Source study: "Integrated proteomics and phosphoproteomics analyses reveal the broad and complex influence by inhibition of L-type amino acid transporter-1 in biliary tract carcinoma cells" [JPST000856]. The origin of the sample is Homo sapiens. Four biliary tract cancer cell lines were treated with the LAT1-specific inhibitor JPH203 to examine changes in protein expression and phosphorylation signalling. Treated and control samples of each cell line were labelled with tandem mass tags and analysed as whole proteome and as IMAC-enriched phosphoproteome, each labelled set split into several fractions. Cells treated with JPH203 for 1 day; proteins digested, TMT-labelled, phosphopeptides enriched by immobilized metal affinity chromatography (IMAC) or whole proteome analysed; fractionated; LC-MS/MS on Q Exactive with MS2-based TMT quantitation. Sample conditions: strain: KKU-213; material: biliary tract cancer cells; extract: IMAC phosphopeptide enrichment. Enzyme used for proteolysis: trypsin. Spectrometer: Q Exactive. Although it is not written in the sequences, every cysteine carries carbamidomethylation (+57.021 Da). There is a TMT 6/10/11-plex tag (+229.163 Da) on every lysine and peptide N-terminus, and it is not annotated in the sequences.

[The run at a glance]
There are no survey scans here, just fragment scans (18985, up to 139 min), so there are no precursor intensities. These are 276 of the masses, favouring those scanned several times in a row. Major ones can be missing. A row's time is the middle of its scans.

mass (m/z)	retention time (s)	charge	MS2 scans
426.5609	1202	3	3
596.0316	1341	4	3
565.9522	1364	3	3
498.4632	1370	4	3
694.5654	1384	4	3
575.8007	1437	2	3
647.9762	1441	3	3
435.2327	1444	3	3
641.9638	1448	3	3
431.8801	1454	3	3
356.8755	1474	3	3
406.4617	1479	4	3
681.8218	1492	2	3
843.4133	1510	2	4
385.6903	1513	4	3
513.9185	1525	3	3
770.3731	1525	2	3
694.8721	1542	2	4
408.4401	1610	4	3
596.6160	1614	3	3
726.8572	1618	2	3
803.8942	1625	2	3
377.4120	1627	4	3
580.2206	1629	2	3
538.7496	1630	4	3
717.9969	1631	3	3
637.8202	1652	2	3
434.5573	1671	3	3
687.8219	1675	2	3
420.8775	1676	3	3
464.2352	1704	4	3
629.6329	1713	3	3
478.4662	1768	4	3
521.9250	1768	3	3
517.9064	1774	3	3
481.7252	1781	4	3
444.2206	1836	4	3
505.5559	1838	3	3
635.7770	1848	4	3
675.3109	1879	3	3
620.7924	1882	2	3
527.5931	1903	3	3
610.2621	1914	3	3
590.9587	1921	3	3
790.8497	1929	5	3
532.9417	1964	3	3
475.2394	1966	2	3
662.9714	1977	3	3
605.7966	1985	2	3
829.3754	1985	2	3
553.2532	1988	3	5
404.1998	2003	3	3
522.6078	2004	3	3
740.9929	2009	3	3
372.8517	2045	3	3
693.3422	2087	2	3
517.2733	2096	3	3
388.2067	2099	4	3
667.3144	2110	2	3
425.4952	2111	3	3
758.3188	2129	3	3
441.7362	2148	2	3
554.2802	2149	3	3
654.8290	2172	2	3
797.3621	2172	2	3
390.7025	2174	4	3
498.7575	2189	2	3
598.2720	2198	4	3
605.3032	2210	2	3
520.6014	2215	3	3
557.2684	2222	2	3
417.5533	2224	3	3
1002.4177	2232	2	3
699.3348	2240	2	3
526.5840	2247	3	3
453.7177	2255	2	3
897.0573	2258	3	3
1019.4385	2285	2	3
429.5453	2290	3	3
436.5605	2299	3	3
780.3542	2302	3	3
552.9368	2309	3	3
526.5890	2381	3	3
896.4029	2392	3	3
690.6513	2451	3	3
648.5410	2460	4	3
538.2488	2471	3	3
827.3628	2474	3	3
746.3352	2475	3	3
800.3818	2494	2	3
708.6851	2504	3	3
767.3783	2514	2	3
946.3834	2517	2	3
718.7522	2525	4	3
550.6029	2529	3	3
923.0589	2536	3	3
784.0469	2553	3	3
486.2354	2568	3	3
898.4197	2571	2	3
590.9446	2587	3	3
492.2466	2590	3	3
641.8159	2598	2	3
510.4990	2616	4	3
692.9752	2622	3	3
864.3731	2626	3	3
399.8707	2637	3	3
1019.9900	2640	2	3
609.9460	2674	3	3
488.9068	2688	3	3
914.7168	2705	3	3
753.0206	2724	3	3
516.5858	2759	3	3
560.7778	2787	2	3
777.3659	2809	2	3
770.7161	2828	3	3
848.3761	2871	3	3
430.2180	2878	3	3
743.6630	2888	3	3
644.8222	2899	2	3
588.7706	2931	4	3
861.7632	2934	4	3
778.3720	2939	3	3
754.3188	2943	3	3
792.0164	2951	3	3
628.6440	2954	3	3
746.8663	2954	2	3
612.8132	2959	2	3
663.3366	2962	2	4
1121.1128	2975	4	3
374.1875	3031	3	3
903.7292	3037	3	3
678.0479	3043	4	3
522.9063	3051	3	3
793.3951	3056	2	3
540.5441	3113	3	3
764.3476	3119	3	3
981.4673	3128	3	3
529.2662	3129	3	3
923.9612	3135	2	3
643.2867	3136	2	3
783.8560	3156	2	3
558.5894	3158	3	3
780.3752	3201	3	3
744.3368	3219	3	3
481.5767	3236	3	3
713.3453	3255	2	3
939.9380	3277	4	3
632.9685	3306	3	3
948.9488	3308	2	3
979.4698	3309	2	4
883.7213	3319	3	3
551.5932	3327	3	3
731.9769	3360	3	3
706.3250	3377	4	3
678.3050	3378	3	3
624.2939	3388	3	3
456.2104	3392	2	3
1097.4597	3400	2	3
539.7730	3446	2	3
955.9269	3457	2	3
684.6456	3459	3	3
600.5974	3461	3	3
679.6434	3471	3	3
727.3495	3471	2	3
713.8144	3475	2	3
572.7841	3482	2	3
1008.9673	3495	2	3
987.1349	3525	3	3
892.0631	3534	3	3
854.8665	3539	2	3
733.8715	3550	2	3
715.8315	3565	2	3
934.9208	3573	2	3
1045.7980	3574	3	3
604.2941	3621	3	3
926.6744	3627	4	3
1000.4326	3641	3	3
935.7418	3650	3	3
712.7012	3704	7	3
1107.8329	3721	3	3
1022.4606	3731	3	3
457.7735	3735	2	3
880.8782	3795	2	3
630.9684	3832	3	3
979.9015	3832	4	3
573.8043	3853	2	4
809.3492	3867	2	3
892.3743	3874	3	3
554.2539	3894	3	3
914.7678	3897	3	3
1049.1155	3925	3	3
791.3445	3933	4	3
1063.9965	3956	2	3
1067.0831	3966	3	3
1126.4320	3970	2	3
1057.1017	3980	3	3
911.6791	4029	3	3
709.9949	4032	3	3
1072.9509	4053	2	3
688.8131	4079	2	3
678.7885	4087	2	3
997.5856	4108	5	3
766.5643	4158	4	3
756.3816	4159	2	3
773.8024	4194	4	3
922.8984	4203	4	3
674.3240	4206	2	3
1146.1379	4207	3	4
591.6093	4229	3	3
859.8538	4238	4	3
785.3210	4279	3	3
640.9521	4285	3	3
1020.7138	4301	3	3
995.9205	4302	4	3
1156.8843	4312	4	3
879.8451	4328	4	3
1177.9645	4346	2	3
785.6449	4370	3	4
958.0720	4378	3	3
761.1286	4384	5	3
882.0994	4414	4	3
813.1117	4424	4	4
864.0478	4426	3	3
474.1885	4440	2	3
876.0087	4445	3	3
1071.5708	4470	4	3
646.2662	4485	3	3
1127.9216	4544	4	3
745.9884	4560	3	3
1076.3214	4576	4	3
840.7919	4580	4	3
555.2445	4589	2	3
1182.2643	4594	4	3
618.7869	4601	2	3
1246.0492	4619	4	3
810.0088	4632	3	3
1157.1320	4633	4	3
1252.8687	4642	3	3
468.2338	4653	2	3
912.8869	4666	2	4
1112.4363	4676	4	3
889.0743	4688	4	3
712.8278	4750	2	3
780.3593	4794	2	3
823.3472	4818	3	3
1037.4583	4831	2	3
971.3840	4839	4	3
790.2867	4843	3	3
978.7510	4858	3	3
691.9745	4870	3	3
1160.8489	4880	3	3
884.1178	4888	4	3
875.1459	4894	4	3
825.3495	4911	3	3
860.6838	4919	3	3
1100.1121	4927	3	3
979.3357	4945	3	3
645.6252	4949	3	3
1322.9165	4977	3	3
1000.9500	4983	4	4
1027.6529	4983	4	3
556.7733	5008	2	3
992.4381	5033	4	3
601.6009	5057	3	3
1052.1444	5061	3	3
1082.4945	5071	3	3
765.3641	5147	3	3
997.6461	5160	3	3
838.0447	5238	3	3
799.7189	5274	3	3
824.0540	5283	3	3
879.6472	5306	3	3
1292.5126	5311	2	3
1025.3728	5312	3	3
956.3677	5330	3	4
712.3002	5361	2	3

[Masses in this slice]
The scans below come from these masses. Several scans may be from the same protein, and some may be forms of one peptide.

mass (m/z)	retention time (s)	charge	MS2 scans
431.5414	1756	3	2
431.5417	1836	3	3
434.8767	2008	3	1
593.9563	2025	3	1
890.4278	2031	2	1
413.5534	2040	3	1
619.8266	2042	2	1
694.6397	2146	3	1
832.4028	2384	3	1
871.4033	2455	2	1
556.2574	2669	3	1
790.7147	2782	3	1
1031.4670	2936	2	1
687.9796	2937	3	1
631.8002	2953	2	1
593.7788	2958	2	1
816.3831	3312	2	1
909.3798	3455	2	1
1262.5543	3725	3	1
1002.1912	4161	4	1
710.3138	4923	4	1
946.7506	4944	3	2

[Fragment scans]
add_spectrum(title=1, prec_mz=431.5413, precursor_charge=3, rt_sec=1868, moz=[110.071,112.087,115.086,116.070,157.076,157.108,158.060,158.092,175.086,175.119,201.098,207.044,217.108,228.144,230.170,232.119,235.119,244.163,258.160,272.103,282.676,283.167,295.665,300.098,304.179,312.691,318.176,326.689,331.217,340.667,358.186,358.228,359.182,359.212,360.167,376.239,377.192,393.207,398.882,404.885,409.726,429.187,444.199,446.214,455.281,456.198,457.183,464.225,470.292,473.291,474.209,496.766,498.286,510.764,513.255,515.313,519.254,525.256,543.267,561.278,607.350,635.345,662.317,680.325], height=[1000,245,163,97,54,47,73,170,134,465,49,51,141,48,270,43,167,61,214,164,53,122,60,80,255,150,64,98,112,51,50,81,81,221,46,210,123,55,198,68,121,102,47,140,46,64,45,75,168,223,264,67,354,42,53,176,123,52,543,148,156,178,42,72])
Peak annotations: nothing assigned
Best hit: unassigned

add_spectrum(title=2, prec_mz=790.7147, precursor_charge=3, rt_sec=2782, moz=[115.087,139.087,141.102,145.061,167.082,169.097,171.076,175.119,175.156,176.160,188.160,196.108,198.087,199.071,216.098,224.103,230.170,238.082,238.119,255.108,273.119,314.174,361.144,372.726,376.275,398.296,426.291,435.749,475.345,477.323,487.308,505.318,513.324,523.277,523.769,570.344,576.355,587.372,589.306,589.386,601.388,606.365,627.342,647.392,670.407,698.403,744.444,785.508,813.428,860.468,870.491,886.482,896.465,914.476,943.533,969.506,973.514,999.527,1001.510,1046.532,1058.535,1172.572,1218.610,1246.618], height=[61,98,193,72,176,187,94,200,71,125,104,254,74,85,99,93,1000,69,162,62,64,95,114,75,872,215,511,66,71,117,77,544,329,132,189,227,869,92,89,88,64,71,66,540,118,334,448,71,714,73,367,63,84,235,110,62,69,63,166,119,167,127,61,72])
Peak annotations: 376.275 (y1 +K), 505.318 (y2 +E), 576.355 (y3 +A), 647.392 (y4 +A), 744.444 (y5 +P), 372.726 (y5++), 426.291 (b2 +PV), 513.324 (b3 +S), 570.344 (b4 +G), 698.403 (b5 +Q), 813.428 (b6 +D), 914.476 (b7 +T), 1001.510 (b8 +S), 1058.535 (b9 +G), 1172.572 (b10 +N), 487.308 (y2-H2O), 870.491 (y7-H3PO4), 435.749 (y7-H3PO4++), 999.527 (y8-H3PO4), 896.465 (b7-H2O), 398.296 (a2), 670.407 (a5), 886.482 (a7), 973.514 (a8), 141.102 (internal PA-CO), 145.061 (internal SG), 169.097 (internal PA), 198.087 (internal NT-H2O), 216.098 (internal NT), 255.108 (internal SGQ-H2O), 273.119 (internal SGQ), 230.170 (tag ion)
Best hit: PVSGQDTSGNTEGS[Phospho]PAAEK (0.99)

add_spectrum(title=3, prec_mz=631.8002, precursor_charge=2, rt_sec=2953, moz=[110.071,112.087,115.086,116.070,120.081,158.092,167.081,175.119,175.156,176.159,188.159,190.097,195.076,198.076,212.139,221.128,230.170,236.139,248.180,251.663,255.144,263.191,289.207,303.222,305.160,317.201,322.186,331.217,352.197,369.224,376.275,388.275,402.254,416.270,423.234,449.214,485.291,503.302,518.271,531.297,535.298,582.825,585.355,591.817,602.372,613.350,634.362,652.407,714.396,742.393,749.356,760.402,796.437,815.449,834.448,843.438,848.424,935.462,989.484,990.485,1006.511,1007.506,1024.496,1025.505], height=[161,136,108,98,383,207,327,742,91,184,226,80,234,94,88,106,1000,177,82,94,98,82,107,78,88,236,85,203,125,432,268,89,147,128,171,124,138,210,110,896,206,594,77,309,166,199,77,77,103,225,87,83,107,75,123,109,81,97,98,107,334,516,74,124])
Peak annotations: 175.119 (y1 +R), 322.186 (y2 +F), 423.234 (y3 +T), 317.201 (b1 +S), 416.270 (b2 +V), 158.092 (y1-NH3), 305.160 (y2-NH3), 749.356 (y6-H3PO4), 848.424 (y7-H3PO4), 485.291 (b3-H3PO4), 613.350 (b4-H3PO4), 742.393 (b5-H3PO4), 843.438 (b6-H3PO4), 289.207 (a1), 388.275 (a2), 112.087 (R-NH3 immonium), 120.081 (F immonium), 230.170 (tag ion)
Best hit: SVS[Phospho]QETFR (0.60) / SVSQET[Phospho]FR (0.35)

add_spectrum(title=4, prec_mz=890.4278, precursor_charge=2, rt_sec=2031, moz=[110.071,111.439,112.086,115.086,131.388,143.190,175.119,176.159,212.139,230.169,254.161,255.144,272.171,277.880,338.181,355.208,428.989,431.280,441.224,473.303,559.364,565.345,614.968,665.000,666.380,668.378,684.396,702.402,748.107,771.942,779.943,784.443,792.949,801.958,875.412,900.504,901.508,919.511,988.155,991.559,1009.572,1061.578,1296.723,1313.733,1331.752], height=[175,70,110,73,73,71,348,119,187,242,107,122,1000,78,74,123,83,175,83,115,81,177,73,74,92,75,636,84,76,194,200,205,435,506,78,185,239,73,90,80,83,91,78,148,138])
Peak annotations: 175.119 (y1 +R), 272.171 (y2 +P), 473.303 (b2 +SR), 254.161 (y2-H2O), 255.144 (y2-NH3), 355.208 (y3-H3PO4), 565.345 (y5-H3PO4), 702.402 (y6-H3PO4), 900.504 (y8-H3PO4), 684.396 (b4-H3PO4), 110.071 (H immonium), 112.086 (R-NH3 immonium), 230.169 (tag ion)
Best hit: SRQT[Phospho]PTHPLT[Phospho]PR (0.95)

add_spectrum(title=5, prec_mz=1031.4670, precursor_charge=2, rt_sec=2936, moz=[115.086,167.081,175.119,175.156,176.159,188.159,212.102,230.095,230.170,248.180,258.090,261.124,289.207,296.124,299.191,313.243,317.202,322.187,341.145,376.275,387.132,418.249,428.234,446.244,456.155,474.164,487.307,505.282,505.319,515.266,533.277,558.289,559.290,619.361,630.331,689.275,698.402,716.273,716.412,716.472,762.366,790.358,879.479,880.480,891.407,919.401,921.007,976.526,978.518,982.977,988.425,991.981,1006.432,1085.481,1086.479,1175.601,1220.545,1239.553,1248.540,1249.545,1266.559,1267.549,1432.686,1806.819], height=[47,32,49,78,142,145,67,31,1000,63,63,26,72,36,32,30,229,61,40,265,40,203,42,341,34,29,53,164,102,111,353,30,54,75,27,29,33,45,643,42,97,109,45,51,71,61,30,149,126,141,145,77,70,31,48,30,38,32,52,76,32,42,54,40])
Peak annotations: 376.275 (y1 +K), 505.319 (y2 +E), 619.361 (y3 +N), 716.412 (y4 +P), 879.479 (y5 +Y), 976.526 (y6 +P), 317.202 (b1 +S), 446.244 (b2 +E), 533.277 (b3 +S), 630.331 (b4 +P), 790.358 (b5 +C), 919.401 (b6 +E), 487.307 (y2-H2O), 698.402 (y4-H2O), 428.234 (b2-H2O), 515.266 (b3-H2O), 988.425 (b7-H3PO4), 1085.481 (b8-H3PO4), 1248.540 (b9-H3PO4), 289.207 (a1), 418.249 (a2), 505.282 (a3), 762.366 (a5), 891.407 (a6), 212.102 (internal PN), 230.095 (internal PC-CO), 258.090 (internal PC), 261.124 (internal PY), 341.145 (internal PNE), 387.132 (internal PCE), 474.164 (internal ESPC), 230.170 (tag ion), 1249.545 (b9-H3PO4 isotope)
Best hit: SESPCES[Phospho]PYPNEK (0.99)

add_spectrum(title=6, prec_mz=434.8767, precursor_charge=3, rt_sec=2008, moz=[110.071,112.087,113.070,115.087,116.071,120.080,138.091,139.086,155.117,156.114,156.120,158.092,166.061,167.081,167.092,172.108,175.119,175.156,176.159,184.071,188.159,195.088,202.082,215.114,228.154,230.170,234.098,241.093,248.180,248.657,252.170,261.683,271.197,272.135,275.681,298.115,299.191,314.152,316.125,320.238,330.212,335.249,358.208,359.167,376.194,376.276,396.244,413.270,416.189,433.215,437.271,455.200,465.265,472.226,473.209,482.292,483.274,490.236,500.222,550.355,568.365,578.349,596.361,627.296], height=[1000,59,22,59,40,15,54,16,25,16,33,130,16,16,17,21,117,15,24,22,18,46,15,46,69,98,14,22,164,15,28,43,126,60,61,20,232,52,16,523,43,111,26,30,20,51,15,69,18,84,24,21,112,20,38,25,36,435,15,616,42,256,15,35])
Peak annotations: nothing assigned
Best hit: no peptide assigned

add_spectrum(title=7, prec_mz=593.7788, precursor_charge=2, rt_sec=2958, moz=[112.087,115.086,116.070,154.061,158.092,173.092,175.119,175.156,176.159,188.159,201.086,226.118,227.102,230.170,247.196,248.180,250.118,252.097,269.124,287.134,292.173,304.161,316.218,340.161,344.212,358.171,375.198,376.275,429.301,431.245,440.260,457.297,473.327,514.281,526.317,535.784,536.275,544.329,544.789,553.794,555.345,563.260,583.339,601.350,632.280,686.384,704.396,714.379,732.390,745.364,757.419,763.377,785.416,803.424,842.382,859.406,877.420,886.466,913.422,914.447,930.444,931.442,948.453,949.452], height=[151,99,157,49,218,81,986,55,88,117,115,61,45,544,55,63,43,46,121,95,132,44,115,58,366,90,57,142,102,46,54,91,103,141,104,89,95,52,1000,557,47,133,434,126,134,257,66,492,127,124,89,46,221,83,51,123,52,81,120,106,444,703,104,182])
Peak annotations: 175.119 (y1 +R), 304.161 (y2 +E), 375.198 (y3 +A), 563.260 (y5 +GM), 344.212 (b1 +N), 457.297 (b2 +L), 158.092 (y1-NH3), 287.134 (y2-NH3), 358.171 (y3-NH3), 632.280 (y6-H3PO4), 745.364 (y7-H3PO4), 526.317 (b3-H3PO4), 583.339 (b4-H3PO4), 714.379 (b5-H3PO4), 785.416 (b6-H3PO4), 316.218 (a1), 429.301 (a2), 544.789 (p-H3PO4++), 173.092 (internal AE-CO), 201.086 (internal AE), 112.087 (R-NH3 immonium), 230.170 (tag ion)
Best hit: NLS[Phospho]GMAER (0.99)

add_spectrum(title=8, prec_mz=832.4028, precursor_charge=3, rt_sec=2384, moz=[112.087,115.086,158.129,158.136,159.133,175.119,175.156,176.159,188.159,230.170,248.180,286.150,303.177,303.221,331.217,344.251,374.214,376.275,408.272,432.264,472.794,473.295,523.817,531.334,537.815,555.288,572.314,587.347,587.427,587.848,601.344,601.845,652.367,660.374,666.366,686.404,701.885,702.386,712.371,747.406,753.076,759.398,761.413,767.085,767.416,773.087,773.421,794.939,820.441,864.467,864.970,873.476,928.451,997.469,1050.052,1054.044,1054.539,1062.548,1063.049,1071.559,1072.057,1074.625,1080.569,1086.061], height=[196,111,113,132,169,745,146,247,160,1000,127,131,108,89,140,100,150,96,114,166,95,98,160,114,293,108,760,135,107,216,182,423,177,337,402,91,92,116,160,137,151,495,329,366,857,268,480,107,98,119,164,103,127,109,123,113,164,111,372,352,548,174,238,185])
Peak annotations: 175.119 (y1 +R), 303.177 (y2 +Q), 374.214 (y3 +A), 572.314 (y5 +PT), 331.217 (b1 +T), 432.264 (b2 +T), 531.334 (b3 +V), 660.374 (b4 +E), 286.150 (y2-NH3), 555.288 (y5-NH3), 712.371 (y7-H3PO4), 928.451 (y9-H3PO4), 686.404 (b8-H3PO4++), 303.221 (a1), 112.087 (R-NH3 immonium), 230.170 (tag ion)
Best hit: TTVEERKS[Phospho]SEAS[Phospho]PTAQR (0.98)

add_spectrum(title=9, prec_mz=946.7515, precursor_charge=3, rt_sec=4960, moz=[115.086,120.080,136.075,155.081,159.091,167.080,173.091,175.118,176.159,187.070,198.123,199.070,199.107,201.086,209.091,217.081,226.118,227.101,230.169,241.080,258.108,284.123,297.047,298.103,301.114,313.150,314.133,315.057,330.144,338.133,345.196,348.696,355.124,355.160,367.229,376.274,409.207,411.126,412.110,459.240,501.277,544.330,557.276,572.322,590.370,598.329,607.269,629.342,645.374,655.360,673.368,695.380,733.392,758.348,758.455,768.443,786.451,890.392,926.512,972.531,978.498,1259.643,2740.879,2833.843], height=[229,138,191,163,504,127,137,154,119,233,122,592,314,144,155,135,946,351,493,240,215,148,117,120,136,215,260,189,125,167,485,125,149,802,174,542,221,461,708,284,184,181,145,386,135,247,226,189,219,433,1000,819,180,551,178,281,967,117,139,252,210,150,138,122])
Peak annotations: 411.126 (y3 +PQS[Phospho]), 345.196 (b1 +D), 459.240 (b2 +N), 572.322 (b3 +L), 673.368 (b4 +T), 786.451 (b5 +L), 972.531 (b6 +W), 1259.643 (b9 +TAD), 297.047 (y2-NH3), 313.150 (y3-H3PO4), 655.360 (b4-H2O), 768.443 (b5-H2O), 544.330 (a3), 645.374 (a4), 758.455 (a5), 258.108 (internal AGE), 301.114 (internal ADN), 355.160 (internal PQE), 159.091 (W immonium), 230.169 (tag ion)
Best hit: DNLTLWTADNAGEEGGEAPQEPQS[Phospho] (0.90)

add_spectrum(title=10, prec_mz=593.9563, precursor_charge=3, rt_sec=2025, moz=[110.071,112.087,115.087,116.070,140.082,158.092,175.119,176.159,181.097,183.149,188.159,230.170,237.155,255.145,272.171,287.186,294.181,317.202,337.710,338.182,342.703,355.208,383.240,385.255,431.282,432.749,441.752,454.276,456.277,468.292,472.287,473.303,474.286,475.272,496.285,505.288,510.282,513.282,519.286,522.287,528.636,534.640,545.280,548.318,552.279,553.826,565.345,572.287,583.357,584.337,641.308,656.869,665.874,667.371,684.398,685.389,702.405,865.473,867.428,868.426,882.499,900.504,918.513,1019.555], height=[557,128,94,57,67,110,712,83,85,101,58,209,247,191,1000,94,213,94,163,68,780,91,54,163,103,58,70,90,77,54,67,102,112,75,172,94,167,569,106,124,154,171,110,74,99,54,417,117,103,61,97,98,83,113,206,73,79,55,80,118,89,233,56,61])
The same neutral mass as scan 4, at another charge and at about the same time. The peaks in common include that scan's b2, y1 and y2.
Peak annotations: 175.119 (y1 +R), 272.171 (y2 +P), 317.202 (b1 +S), 473.303 (b2 +R), 237.155 (b2++), 158.092 (y1-NH3), 255.145 (y2-NH3), 355.208 (y3-H3PO4), 468.292 (y4-H3PO4), 565.345 (y5-H3PO4), 702.405 (y6-H3PO4), 900.504 (y8-H3PO4), 456.277 (b2-NH3), 584.337 (b3-NH3), 684.398 (b4-H3PO4), 342.703 (b4-H3PO4++), 882.499 (b6-H3PO4), 441.752 (b6-H3PO4++), 1019.555 (b7-H3PO4), 510.282 (b7-H3PO4++), 110.071 (H immonium), 112.087 (R-NH3 immonium), 230.170 (tag ion)
Best hit: SRQT[Phospho]PTHPLT[Phospho]PR (0.99)

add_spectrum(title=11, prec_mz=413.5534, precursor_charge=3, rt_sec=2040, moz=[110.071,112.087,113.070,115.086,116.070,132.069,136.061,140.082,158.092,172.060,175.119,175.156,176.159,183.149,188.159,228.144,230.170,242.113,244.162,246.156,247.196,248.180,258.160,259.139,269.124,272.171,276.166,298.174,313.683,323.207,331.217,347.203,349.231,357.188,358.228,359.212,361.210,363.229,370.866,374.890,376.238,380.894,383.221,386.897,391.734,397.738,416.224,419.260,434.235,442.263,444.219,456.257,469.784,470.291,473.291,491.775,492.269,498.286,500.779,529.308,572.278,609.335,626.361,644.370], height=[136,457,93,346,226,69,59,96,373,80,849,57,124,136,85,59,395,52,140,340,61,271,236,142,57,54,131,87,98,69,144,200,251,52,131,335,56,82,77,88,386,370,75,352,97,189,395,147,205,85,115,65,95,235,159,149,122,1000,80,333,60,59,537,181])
Peak annotations: 175.119 (y1 +R), 276.166 (y2 +T), 347.203 (y3 +A), 359.212 (b1 +E), 258.160 (b2++ +R), 363.229 (b4++ +PL), 158.092 (y1-NH3), 259.139 (y2-NH3), 416.224 (y4-H3PO4), 529.308 (y5-H3PO4), 626.361 (y6-H3PO4), 313.683 (y6-H3PO4++), 391.734 (y7-H3PO4++), 498.286 (b2-NH3), 298.174 (b3-NH3++), 397.738 (b5-H3PO4++), 331.217 (a1), 380.894 (p-H3PO4+++), 112.087 (R-NH3 immonium), 230.170 (tag ion)
Best hit: ERPLS[Phospho]ATR (0.99)

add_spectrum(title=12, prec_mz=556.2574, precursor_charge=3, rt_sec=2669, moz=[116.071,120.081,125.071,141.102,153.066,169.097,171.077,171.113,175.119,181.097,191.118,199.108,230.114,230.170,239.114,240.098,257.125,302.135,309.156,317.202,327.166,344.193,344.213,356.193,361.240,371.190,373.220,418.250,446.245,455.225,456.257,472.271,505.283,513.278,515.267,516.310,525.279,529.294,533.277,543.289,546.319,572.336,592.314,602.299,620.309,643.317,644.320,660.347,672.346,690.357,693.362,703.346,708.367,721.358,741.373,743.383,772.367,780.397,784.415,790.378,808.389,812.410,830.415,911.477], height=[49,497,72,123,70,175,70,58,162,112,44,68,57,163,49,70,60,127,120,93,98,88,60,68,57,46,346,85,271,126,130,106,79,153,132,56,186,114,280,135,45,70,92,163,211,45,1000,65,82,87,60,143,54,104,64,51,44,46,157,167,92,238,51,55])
Peak annotations: 175.119 (y1 +R), 373.220 (y3 +PT), 317.202 (b1 +S), 446.245 (b2 +E), 533.277 (b3 +S), 620.309 (b4 +S), 721.358 (b5 +T), 808.389 (b6 +S), 356.193 (y3-NH3), 456.257 (y4-H3PO4), 543.289 (y5-H3PO4), 690.357 (y6-H3PO4), 515.267 (b3-H2O), 602.299 (b4-H2O), 703.346 (b5-H2O), 790.378 (b6-H2O), 418.250 (a2), 505.283 (a3), 592.314 (a4), 693.362 (a5), 780.397 (a6), 171.113 (internal PT-CO), 181.097 (internal PT-H2O), 199.108 (internal PT), 120.081 (F immonium), 230.170 (tag ion)
Best hit: SESSTSAFST[Phospho]PTR (0.95)

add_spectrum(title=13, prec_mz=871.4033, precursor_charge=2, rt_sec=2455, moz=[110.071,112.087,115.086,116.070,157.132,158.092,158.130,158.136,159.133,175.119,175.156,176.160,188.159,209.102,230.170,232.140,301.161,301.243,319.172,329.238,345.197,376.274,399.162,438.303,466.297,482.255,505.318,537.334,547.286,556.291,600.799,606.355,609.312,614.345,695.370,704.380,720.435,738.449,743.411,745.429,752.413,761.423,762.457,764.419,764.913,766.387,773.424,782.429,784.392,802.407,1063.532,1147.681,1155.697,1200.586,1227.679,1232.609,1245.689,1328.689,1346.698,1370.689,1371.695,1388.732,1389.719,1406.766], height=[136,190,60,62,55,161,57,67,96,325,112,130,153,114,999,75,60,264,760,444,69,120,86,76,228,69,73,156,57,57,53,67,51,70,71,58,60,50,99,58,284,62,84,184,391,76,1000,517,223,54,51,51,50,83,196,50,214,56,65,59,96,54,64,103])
Peak annotations: 175.119 (y1 +R), 232.140 (y2 +G), 319.172 (y3 +S), 547.286 (y5 +LD), 329.238 (b1 +V), 466.297 (b2 +H), 537.334 (b3 +A), 158.092 (y1-NH3), 301.161 (y3-H2O), 784.392 (y8-H3PO4), 606.355 (b4-H3PO4), 762.457 (b5-H3PO4), 301.243 (a1), 438.303 (a2), 110.071 (H immonium), 112.087 (R-NH3 immonium), 230.170 (tag ion)
Best hit: VHAS[Phospho]RPAS[Phospho]LDSGR (0.95) / VHAS[Phospho]RPASLDS[Phospho]GR (0.05)

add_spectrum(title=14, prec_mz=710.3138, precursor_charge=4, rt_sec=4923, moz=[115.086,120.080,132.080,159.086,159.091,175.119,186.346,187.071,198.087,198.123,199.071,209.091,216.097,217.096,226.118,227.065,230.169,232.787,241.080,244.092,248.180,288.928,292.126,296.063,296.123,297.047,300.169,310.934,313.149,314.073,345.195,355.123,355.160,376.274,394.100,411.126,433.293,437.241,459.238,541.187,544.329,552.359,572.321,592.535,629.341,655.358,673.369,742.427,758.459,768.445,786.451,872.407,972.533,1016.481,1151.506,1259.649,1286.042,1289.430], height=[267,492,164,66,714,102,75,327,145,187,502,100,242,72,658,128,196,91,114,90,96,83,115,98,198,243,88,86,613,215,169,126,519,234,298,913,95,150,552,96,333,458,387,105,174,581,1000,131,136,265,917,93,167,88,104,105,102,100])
Same neutral mass as scan 9, in a different charge state. The peaks in common include scan 9's b1, b2, b3, b4, b5, b6, b9 and y3.
Peak annotations: 314.073 (y2 +QS[Phospho]), 411.126 (y3 +P), 345.195 (b1 +D), 459.238 (b2 +N), 572.321 (b3 +L), 673.369 (b4 +T), 786.451 (b5 +L), 972.533 (b6 +W), 1259.649 (b9 +TAD), 216.097 (y2-H3PO4), 296.063 (y2-H2O), 297.047 (y2-NH3), 313.149 (y3-H3PO4), 394.100 (y3-NH3), 655.358 (b4-H2O), 768.445 (b5-H2O), 544.329 (a3), 758.459 (a5), 187.071 (internal AD), 198.123 (internal PQ-CO), 226.118 (internal PQ), 244.092 (internal EGG), 300.169 (internal LW), 355.160 (internal PQE), 159.091 (W immonium), 230.169 (tag ion)
Best hit: DNLTLWTADNAGEEGGEAPQEPQS[Phospho] (0.90)

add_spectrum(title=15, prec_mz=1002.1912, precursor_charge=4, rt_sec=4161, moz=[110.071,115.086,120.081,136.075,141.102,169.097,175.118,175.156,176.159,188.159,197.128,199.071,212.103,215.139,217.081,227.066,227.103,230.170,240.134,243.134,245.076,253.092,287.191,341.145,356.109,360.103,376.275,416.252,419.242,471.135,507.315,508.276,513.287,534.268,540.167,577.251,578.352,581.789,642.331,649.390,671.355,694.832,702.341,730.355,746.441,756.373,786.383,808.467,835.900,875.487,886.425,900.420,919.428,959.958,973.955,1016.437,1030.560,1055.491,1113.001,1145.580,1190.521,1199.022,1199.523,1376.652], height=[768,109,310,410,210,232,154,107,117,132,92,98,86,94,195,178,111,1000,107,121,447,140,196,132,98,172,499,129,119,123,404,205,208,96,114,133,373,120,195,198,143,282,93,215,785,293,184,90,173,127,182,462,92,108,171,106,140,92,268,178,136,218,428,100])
Peak annotations: 287.191 (b1 +G), 513.287 (b3 +PE), 642.331 (b4 +E), 756.373 (b5 +N), 919.428 (b6 +Y), 581.789 (b8++ +SR), 694.832 (b10++ +PE), 730.355 (b11++ +A), 835.900 (b13++ +PN), 900.420 (b14++ +E), 973.955 (b15++ +F), 1055.491 (b16++ +Y), 1113.001 (b17++ +D), 1199.022 (b19++ +GD), 243.134 (y2-H2O), 1030.560 (y7-H3PO4), 1145.580 (y8-H3PO4), 1190.521 (b19-NH3++), 341.145 (internal PNE), 110.071 (H immonium), 120.081 (F immonium), 136.075 (Y immonium), 230.170 (tag ion), 1199.523 (b19++ isotope)
Best hit: GPEENYSRPEAPNEFYDGDHDNDKES[Phospho]DVEI (0.99)

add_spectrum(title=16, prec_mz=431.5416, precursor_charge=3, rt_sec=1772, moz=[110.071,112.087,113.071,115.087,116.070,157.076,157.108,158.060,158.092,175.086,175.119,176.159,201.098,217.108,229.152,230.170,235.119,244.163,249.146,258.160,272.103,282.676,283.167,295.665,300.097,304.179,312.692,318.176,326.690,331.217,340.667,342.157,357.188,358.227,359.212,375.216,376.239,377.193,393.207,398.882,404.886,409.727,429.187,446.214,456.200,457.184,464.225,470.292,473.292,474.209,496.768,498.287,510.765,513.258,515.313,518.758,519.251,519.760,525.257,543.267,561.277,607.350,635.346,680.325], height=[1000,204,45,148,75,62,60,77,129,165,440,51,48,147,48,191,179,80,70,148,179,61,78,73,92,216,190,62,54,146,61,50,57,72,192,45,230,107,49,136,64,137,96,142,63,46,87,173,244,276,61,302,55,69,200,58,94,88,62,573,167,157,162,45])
Peak annotations: nothing assigned
Best hit: not identified

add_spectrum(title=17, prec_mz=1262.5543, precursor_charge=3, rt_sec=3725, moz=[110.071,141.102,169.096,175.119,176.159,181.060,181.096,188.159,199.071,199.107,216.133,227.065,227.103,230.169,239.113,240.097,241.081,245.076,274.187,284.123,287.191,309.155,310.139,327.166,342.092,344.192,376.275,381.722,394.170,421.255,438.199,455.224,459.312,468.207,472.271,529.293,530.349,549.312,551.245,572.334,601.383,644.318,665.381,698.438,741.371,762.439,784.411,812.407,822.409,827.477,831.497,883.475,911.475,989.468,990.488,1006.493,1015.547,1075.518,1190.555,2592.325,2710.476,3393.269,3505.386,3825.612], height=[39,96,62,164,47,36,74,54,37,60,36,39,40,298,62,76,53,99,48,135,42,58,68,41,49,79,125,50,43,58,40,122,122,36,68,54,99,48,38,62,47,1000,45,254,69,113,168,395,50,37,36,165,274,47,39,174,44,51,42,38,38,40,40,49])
Peak annotations: nothing assigned
Best hit: no peptide assigned

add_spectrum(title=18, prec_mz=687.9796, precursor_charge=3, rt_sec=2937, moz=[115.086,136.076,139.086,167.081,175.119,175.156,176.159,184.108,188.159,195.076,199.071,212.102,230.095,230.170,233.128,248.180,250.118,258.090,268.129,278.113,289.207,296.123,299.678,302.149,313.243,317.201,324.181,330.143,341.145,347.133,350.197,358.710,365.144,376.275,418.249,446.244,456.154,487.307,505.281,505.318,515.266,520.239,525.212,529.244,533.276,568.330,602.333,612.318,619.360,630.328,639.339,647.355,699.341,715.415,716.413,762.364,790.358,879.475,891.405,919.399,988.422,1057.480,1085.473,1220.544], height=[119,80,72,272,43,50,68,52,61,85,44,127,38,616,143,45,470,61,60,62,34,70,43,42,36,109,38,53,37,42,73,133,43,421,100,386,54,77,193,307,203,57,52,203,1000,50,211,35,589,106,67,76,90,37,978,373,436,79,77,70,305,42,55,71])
The same neutral mass as scan 5, at another charge and at about the same time. Recurring here: scan 5's b4, b5, b6, y1, y2, y3, y4 and y5.
Peak annotations: 376.275 (y1 +K), 505.318 (y2 +E), 619.360 (y3 +N), 716.413 (y4 +P), 358.710 (y4++), 879.475 (y5 +Y), 317.201 (b1 +S), 446.244 (b2 +E), 533.276 (b3 +S), 630.328 (b4 +P), 790.358 (b5 +C), 919.399 (b6 +E), 487.307 (y2-H2O), 602.333 (y3-NH3), 350.197 (y4-NH3++), 515.266 (b3-H2O), 612.318 (b4-H2O), 988.422 (b7-H3PO4), 1085.473 (b8-H3PO4), 289.207 (a1), 418.249 (a2), 505.281 (a3), 762.364 (a5), 891.405 (a6), 184.108 (internal PN-CO), 212.102 (internal PN), 230.095 (internal PC-CO), 258.090 (internal PC), 341.145 (internal PNE), 136.076 (Y immonium), 230.170 (tag ion)
Best hit: SESPCES[Phospho]PYPNEK (0.99)

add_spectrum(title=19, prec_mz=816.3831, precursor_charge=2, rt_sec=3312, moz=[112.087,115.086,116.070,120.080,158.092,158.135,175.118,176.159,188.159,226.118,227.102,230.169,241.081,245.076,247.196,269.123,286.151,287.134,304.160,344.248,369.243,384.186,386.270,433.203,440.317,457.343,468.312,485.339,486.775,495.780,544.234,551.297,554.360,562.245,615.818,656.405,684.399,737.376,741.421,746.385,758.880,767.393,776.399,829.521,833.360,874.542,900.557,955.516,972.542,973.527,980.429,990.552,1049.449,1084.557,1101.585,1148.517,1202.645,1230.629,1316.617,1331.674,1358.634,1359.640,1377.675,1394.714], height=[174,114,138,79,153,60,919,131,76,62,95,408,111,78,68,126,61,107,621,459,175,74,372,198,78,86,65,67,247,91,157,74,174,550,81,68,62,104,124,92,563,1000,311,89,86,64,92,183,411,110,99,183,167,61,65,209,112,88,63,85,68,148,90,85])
Peak annotations: 175.118 (y1 +R), 304.160 (y2 +E), 433.203 (y3 +E), 562.245 (y4 +E), 833.360 (y7 +GVD), 980.429 (y8 +F), 386.270 (b1 +R), 485.339 (b2 +V), 158.092 (y1-NH3), 286.151 (y2-H2O), 287.134 (y2-NH3), 544.234 (y4-H2O), 1049.449 (y9-H3PO4), 1148.517 (y10-H3PO4), 468.312 (b2-NH3), 554.360 (b3-H3PO4), 972.542 (b7-H3PO4), 486.775 (b7-H3PO4++), 1101.585 (b8-H3PO4), 551.297 (b8-H3PO4++), 1230.629 (b9-H3PO4), 615.818 (b9-H3PO4++), 457.343 (a2), 767.393 (p-H3PO4++), 245.076 (internal DE), 112.087 (R-NH3 immonium), 120.080 (F immonium), 230.169 (tag ion)
Best hit: RVS[Phospho]FGVDEEER (0.99)

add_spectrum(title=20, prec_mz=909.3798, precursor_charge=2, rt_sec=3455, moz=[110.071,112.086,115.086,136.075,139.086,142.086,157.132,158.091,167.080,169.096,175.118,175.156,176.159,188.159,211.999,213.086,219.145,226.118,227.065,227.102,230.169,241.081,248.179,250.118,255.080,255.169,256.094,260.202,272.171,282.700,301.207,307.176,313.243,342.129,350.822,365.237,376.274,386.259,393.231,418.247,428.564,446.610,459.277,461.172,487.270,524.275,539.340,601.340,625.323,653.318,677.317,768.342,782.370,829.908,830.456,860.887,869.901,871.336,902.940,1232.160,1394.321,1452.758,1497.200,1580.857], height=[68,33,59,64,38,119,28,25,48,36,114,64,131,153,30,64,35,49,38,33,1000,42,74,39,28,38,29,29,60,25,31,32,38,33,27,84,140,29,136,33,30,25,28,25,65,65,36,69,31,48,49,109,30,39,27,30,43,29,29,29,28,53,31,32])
Peak annotations: 376.274 (y1 +K), 539.340 (y2 +Y), 782.370 (y3 +Y[Phospho]), 393.231 (b1 +Y), 524.275 (b2 +M), 653.318 (b3 +E), 768.342 (b4 +D), 365.237 (a1), 625.323 (a3), 136.075 (Y immonium), 230.169 (tag ion)
Best hit: YMEDS[Phospho]TY[Phospho]YK (0.55) / YMEDST[Phospho]Y[Phospho]YK (0.35)

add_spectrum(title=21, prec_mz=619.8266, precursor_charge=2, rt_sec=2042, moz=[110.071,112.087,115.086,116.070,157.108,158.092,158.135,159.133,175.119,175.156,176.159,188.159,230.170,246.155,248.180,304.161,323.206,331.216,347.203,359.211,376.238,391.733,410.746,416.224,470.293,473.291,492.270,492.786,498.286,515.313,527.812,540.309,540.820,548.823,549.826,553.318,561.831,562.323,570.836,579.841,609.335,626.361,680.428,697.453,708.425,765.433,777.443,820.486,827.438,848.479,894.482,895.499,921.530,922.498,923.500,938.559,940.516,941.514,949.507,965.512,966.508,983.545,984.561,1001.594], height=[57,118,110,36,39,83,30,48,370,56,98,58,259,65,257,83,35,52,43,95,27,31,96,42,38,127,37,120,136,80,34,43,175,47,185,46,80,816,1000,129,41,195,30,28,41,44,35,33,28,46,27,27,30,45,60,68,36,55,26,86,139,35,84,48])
The same neutral mass as scan 11, in a different charge state and at about the same time. The peaks in common include scan 11's b1, y1 and y3.
Peak annotations: 175.119 (y1 +R), 347.203 (y3 +AT), 359.211 (b1 +E), 515.313 (b2 +R), 157.108 (y1-H2O), 158.092 (y1-NH3), 416.224 (y4-H3PO4), 626.361 (y6-H3PO4), 391.733 (y7-H3PO4++), 498.286 (b2-NH3), 708.425 (b4-NH3), 331.216 (a1), 570.836 (p-H3PO4++), 112.087 (R-NH3 immonium), 230.170 (tag ion)
Best hit: ERPLS[Phospho]ATR (0.90) / ERPLSAT[Phospho]R (0.10)

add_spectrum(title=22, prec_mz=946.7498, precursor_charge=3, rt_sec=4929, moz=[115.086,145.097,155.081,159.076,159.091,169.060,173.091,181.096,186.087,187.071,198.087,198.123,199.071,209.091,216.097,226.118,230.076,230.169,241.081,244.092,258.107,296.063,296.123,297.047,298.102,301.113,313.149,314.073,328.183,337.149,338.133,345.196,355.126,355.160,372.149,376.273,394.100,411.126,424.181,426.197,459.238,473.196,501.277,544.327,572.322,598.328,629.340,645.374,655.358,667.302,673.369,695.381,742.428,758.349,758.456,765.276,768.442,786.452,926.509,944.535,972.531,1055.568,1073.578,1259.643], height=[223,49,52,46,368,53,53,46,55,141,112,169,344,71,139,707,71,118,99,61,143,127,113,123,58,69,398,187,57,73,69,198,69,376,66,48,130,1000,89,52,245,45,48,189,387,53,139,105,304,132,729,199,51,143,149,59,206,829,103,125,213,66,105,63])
The same neutral mass as scan 14, at another charge and at about the same time. Recurring here: that scan's b2, b3, b4, b5, b6, b9, y2 and y3.
Peak annotations: 314.073 (y2 +QS[Phospho]), 411.126 (y3 +P), 765.276 (y6 +PQE), 345.196 (b1 +D), 459.238 (b2 +N), 572.322 (b3 +L), 673.369 (b4 +T), 786.452 (b5 +L), 972.531 (b6 +W), 1073.578 (b7 +T), 1259.643 (b9 +AD), 216.097 (y2-H3PO4), 296.063 (y2-H2O), 297.047 (y2-NH3), 313.149 (y3-H3PO4), 394.100 (y3-NH3), 667.302 (y6-H3PO4), 655.358 (b4-H2O), 768.442 (b5-H2O), 1055.568 (b7-H2O), 544.327 (a3), 645.374 (a4), 758.456 (a5), 944.535 (a6), 145.097 (internal TA-CO), 155.081 (internal TA-H2O), 159.076 (internal AD-CO), 173.091 (internal TA), 186.087 (internal NA), 187.071 (internal AD), 198.123 (internal PQ-CO), 226.118 (internal PQ), 230.076 (internal DN), 244.092 (internal EGG), 258.107 (internal QE), 301.113 (internal ADN), 337.149 (internal PQE-H2O), 355.160 (internal PQE), 372.149 (internal ADNA), 426.197 (internal EAPQ), 159.091 (W immonium), 230.169 (tag ion)
Best hit: DNLTLWTADNAGEEGGEAPQEPQS[Phospho] (0.90)

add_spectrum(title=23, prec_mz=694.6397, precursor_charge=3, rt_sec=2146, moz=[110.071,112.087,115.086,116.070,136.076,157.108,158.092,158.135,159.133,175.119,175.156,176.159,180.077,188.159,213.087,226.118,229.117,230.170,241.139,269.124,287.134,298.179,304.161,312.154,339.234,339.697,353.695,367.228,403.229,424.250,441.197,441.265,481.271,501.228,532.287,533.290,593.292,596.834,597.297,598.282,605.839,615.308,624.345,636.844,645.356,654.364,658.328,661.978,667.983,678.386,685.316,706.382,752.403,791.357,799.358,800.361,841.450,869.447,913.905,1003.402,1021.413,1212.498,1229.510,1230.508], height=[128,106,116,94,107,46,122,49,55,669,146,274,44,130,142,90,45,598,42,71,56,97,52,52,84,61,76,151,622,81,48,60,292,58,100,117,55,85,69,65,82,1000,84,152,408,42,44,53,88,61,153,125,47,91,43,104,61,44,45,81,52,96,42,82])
Peak annotations: 175.119 (y1 +R), 304.161 (y2 +E), 403.229 (y3 +V), 615.308 (y5 +PD), 367.228 (b1 +H), 424.250 (b2 +G), 481.271 (b3 +G), 241.139 (b3++), 706.382 (b5 +PQ), 353.695 (b5++), 869.447 (b6 +Y), 593.292 (b8++ +CR), 157.108 (y1-H2O), 158.092 (y1-NH3), 287.134 (y2-NH3), 501.228 (y4-NH3), 597.297 (y5-H2O), 598.282 (y5-NH3), 799.358 (y7-H3PO4), 685.316 (b10-H3PO4++), 791.357 (b12-H3PO4++), 339.234 (a1), 678.386 (a5), 841.450 (a6), 661.978 (p-H3PO4+++), 213.087 (internal DP), 226.118 (internal PQ), 229.117 (internal VE), 312.154 (internal PDV), 441.197 (internal PDVE), 110.071 (H immonium), 112.087 (R-NH3 immonium), 136.076 (Y immonium), 230.170 (tag ion)
Best hit: HGGPQYCRS[Phospho]DPDVER (0.99)

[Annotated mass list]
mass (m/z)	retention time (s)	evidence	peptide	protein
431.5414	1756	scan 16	unknown	-
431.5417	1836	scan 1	unknown	-
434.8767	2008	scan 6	unknown	-
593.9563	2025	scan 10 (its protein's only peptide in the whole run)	SRQT[Phospho]PTHPLT[Phospho]PR	ORC1 (rests on one peptide)
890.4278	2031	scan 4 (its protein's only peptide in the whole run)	SRQT[Phospho]PTHPLT[Phospho]PR	ORC1 (rests on one peptide)
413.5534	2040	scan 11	ERPLS[Phospho]ATR	KATNIP
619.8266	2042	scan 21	ERPLS[Phospho]ATR (site uncertain)	KATNIP
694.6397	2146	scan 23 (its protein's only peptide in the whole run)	HGGPQYCRS[Phospho]DPDVER	PTGES (rests on one peptide)
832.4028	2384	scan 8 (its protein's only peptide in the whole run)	TTVEERKS[Phospho]SEAS[Phospho]PTAQR	BRAP (rests on one peptide)
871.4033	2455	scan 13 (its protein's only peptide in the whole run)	VHAS[Phospho]RPAS[Phospho]LDSGR (site uncertain)	CCDC88A (rests on one peptide)
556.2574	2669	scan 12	SESSTSAFST[Phospho]PTR	PHIP
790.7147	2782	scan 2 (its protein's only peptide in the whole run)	PVSGQDTSGNTEGS[Phospho]PAAEK	CLCC1 (rests on one peptide)
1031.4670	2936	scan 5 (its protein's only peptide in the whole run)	SESPCES[Phospho]PYPNEK	THOC2 (rests on one peptide)
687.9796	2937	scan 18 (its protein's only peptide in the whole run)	SESPCES[Phospho]PYPNEK	THOC2 (rests on one peptide)
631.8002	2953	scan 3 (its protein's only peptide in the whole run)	SVS[Phospho]QETFR (site uncertain)	CBLL1 (rests on one peptide)
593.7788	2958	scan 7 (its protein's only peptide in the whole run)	NLS[Phospho]GMAER	MKRN2 (rests on one peptide)
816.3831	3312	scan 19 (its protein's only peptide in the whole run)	RVS[Phospho]FGVDEEER	CHCHD6 (rests on one peptide)
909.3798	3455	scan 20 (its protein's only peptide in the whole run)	YMEDS[Phospho]TY[Phospho]YK (site uncertain)	PTK2 (rests on one peptide)
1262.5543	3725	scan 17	unknown	-
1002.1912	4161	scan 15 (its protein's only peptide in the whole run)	GPEENYSRPEAPNEFYDGDHDNDKES[Phospho]DVEI	HDAC3 (rests on one peptide)
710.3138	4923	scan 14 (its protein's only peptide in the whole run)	DNLTLWTADNAGEEGGEAPQEPQS[Phospho]	SFN (rests on one peptide)
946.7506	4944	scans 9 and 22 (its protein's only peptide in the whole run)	DNLTLWTADNAGEEGGEAPQEPQS[Phospho]	SFN (rests on one peptide)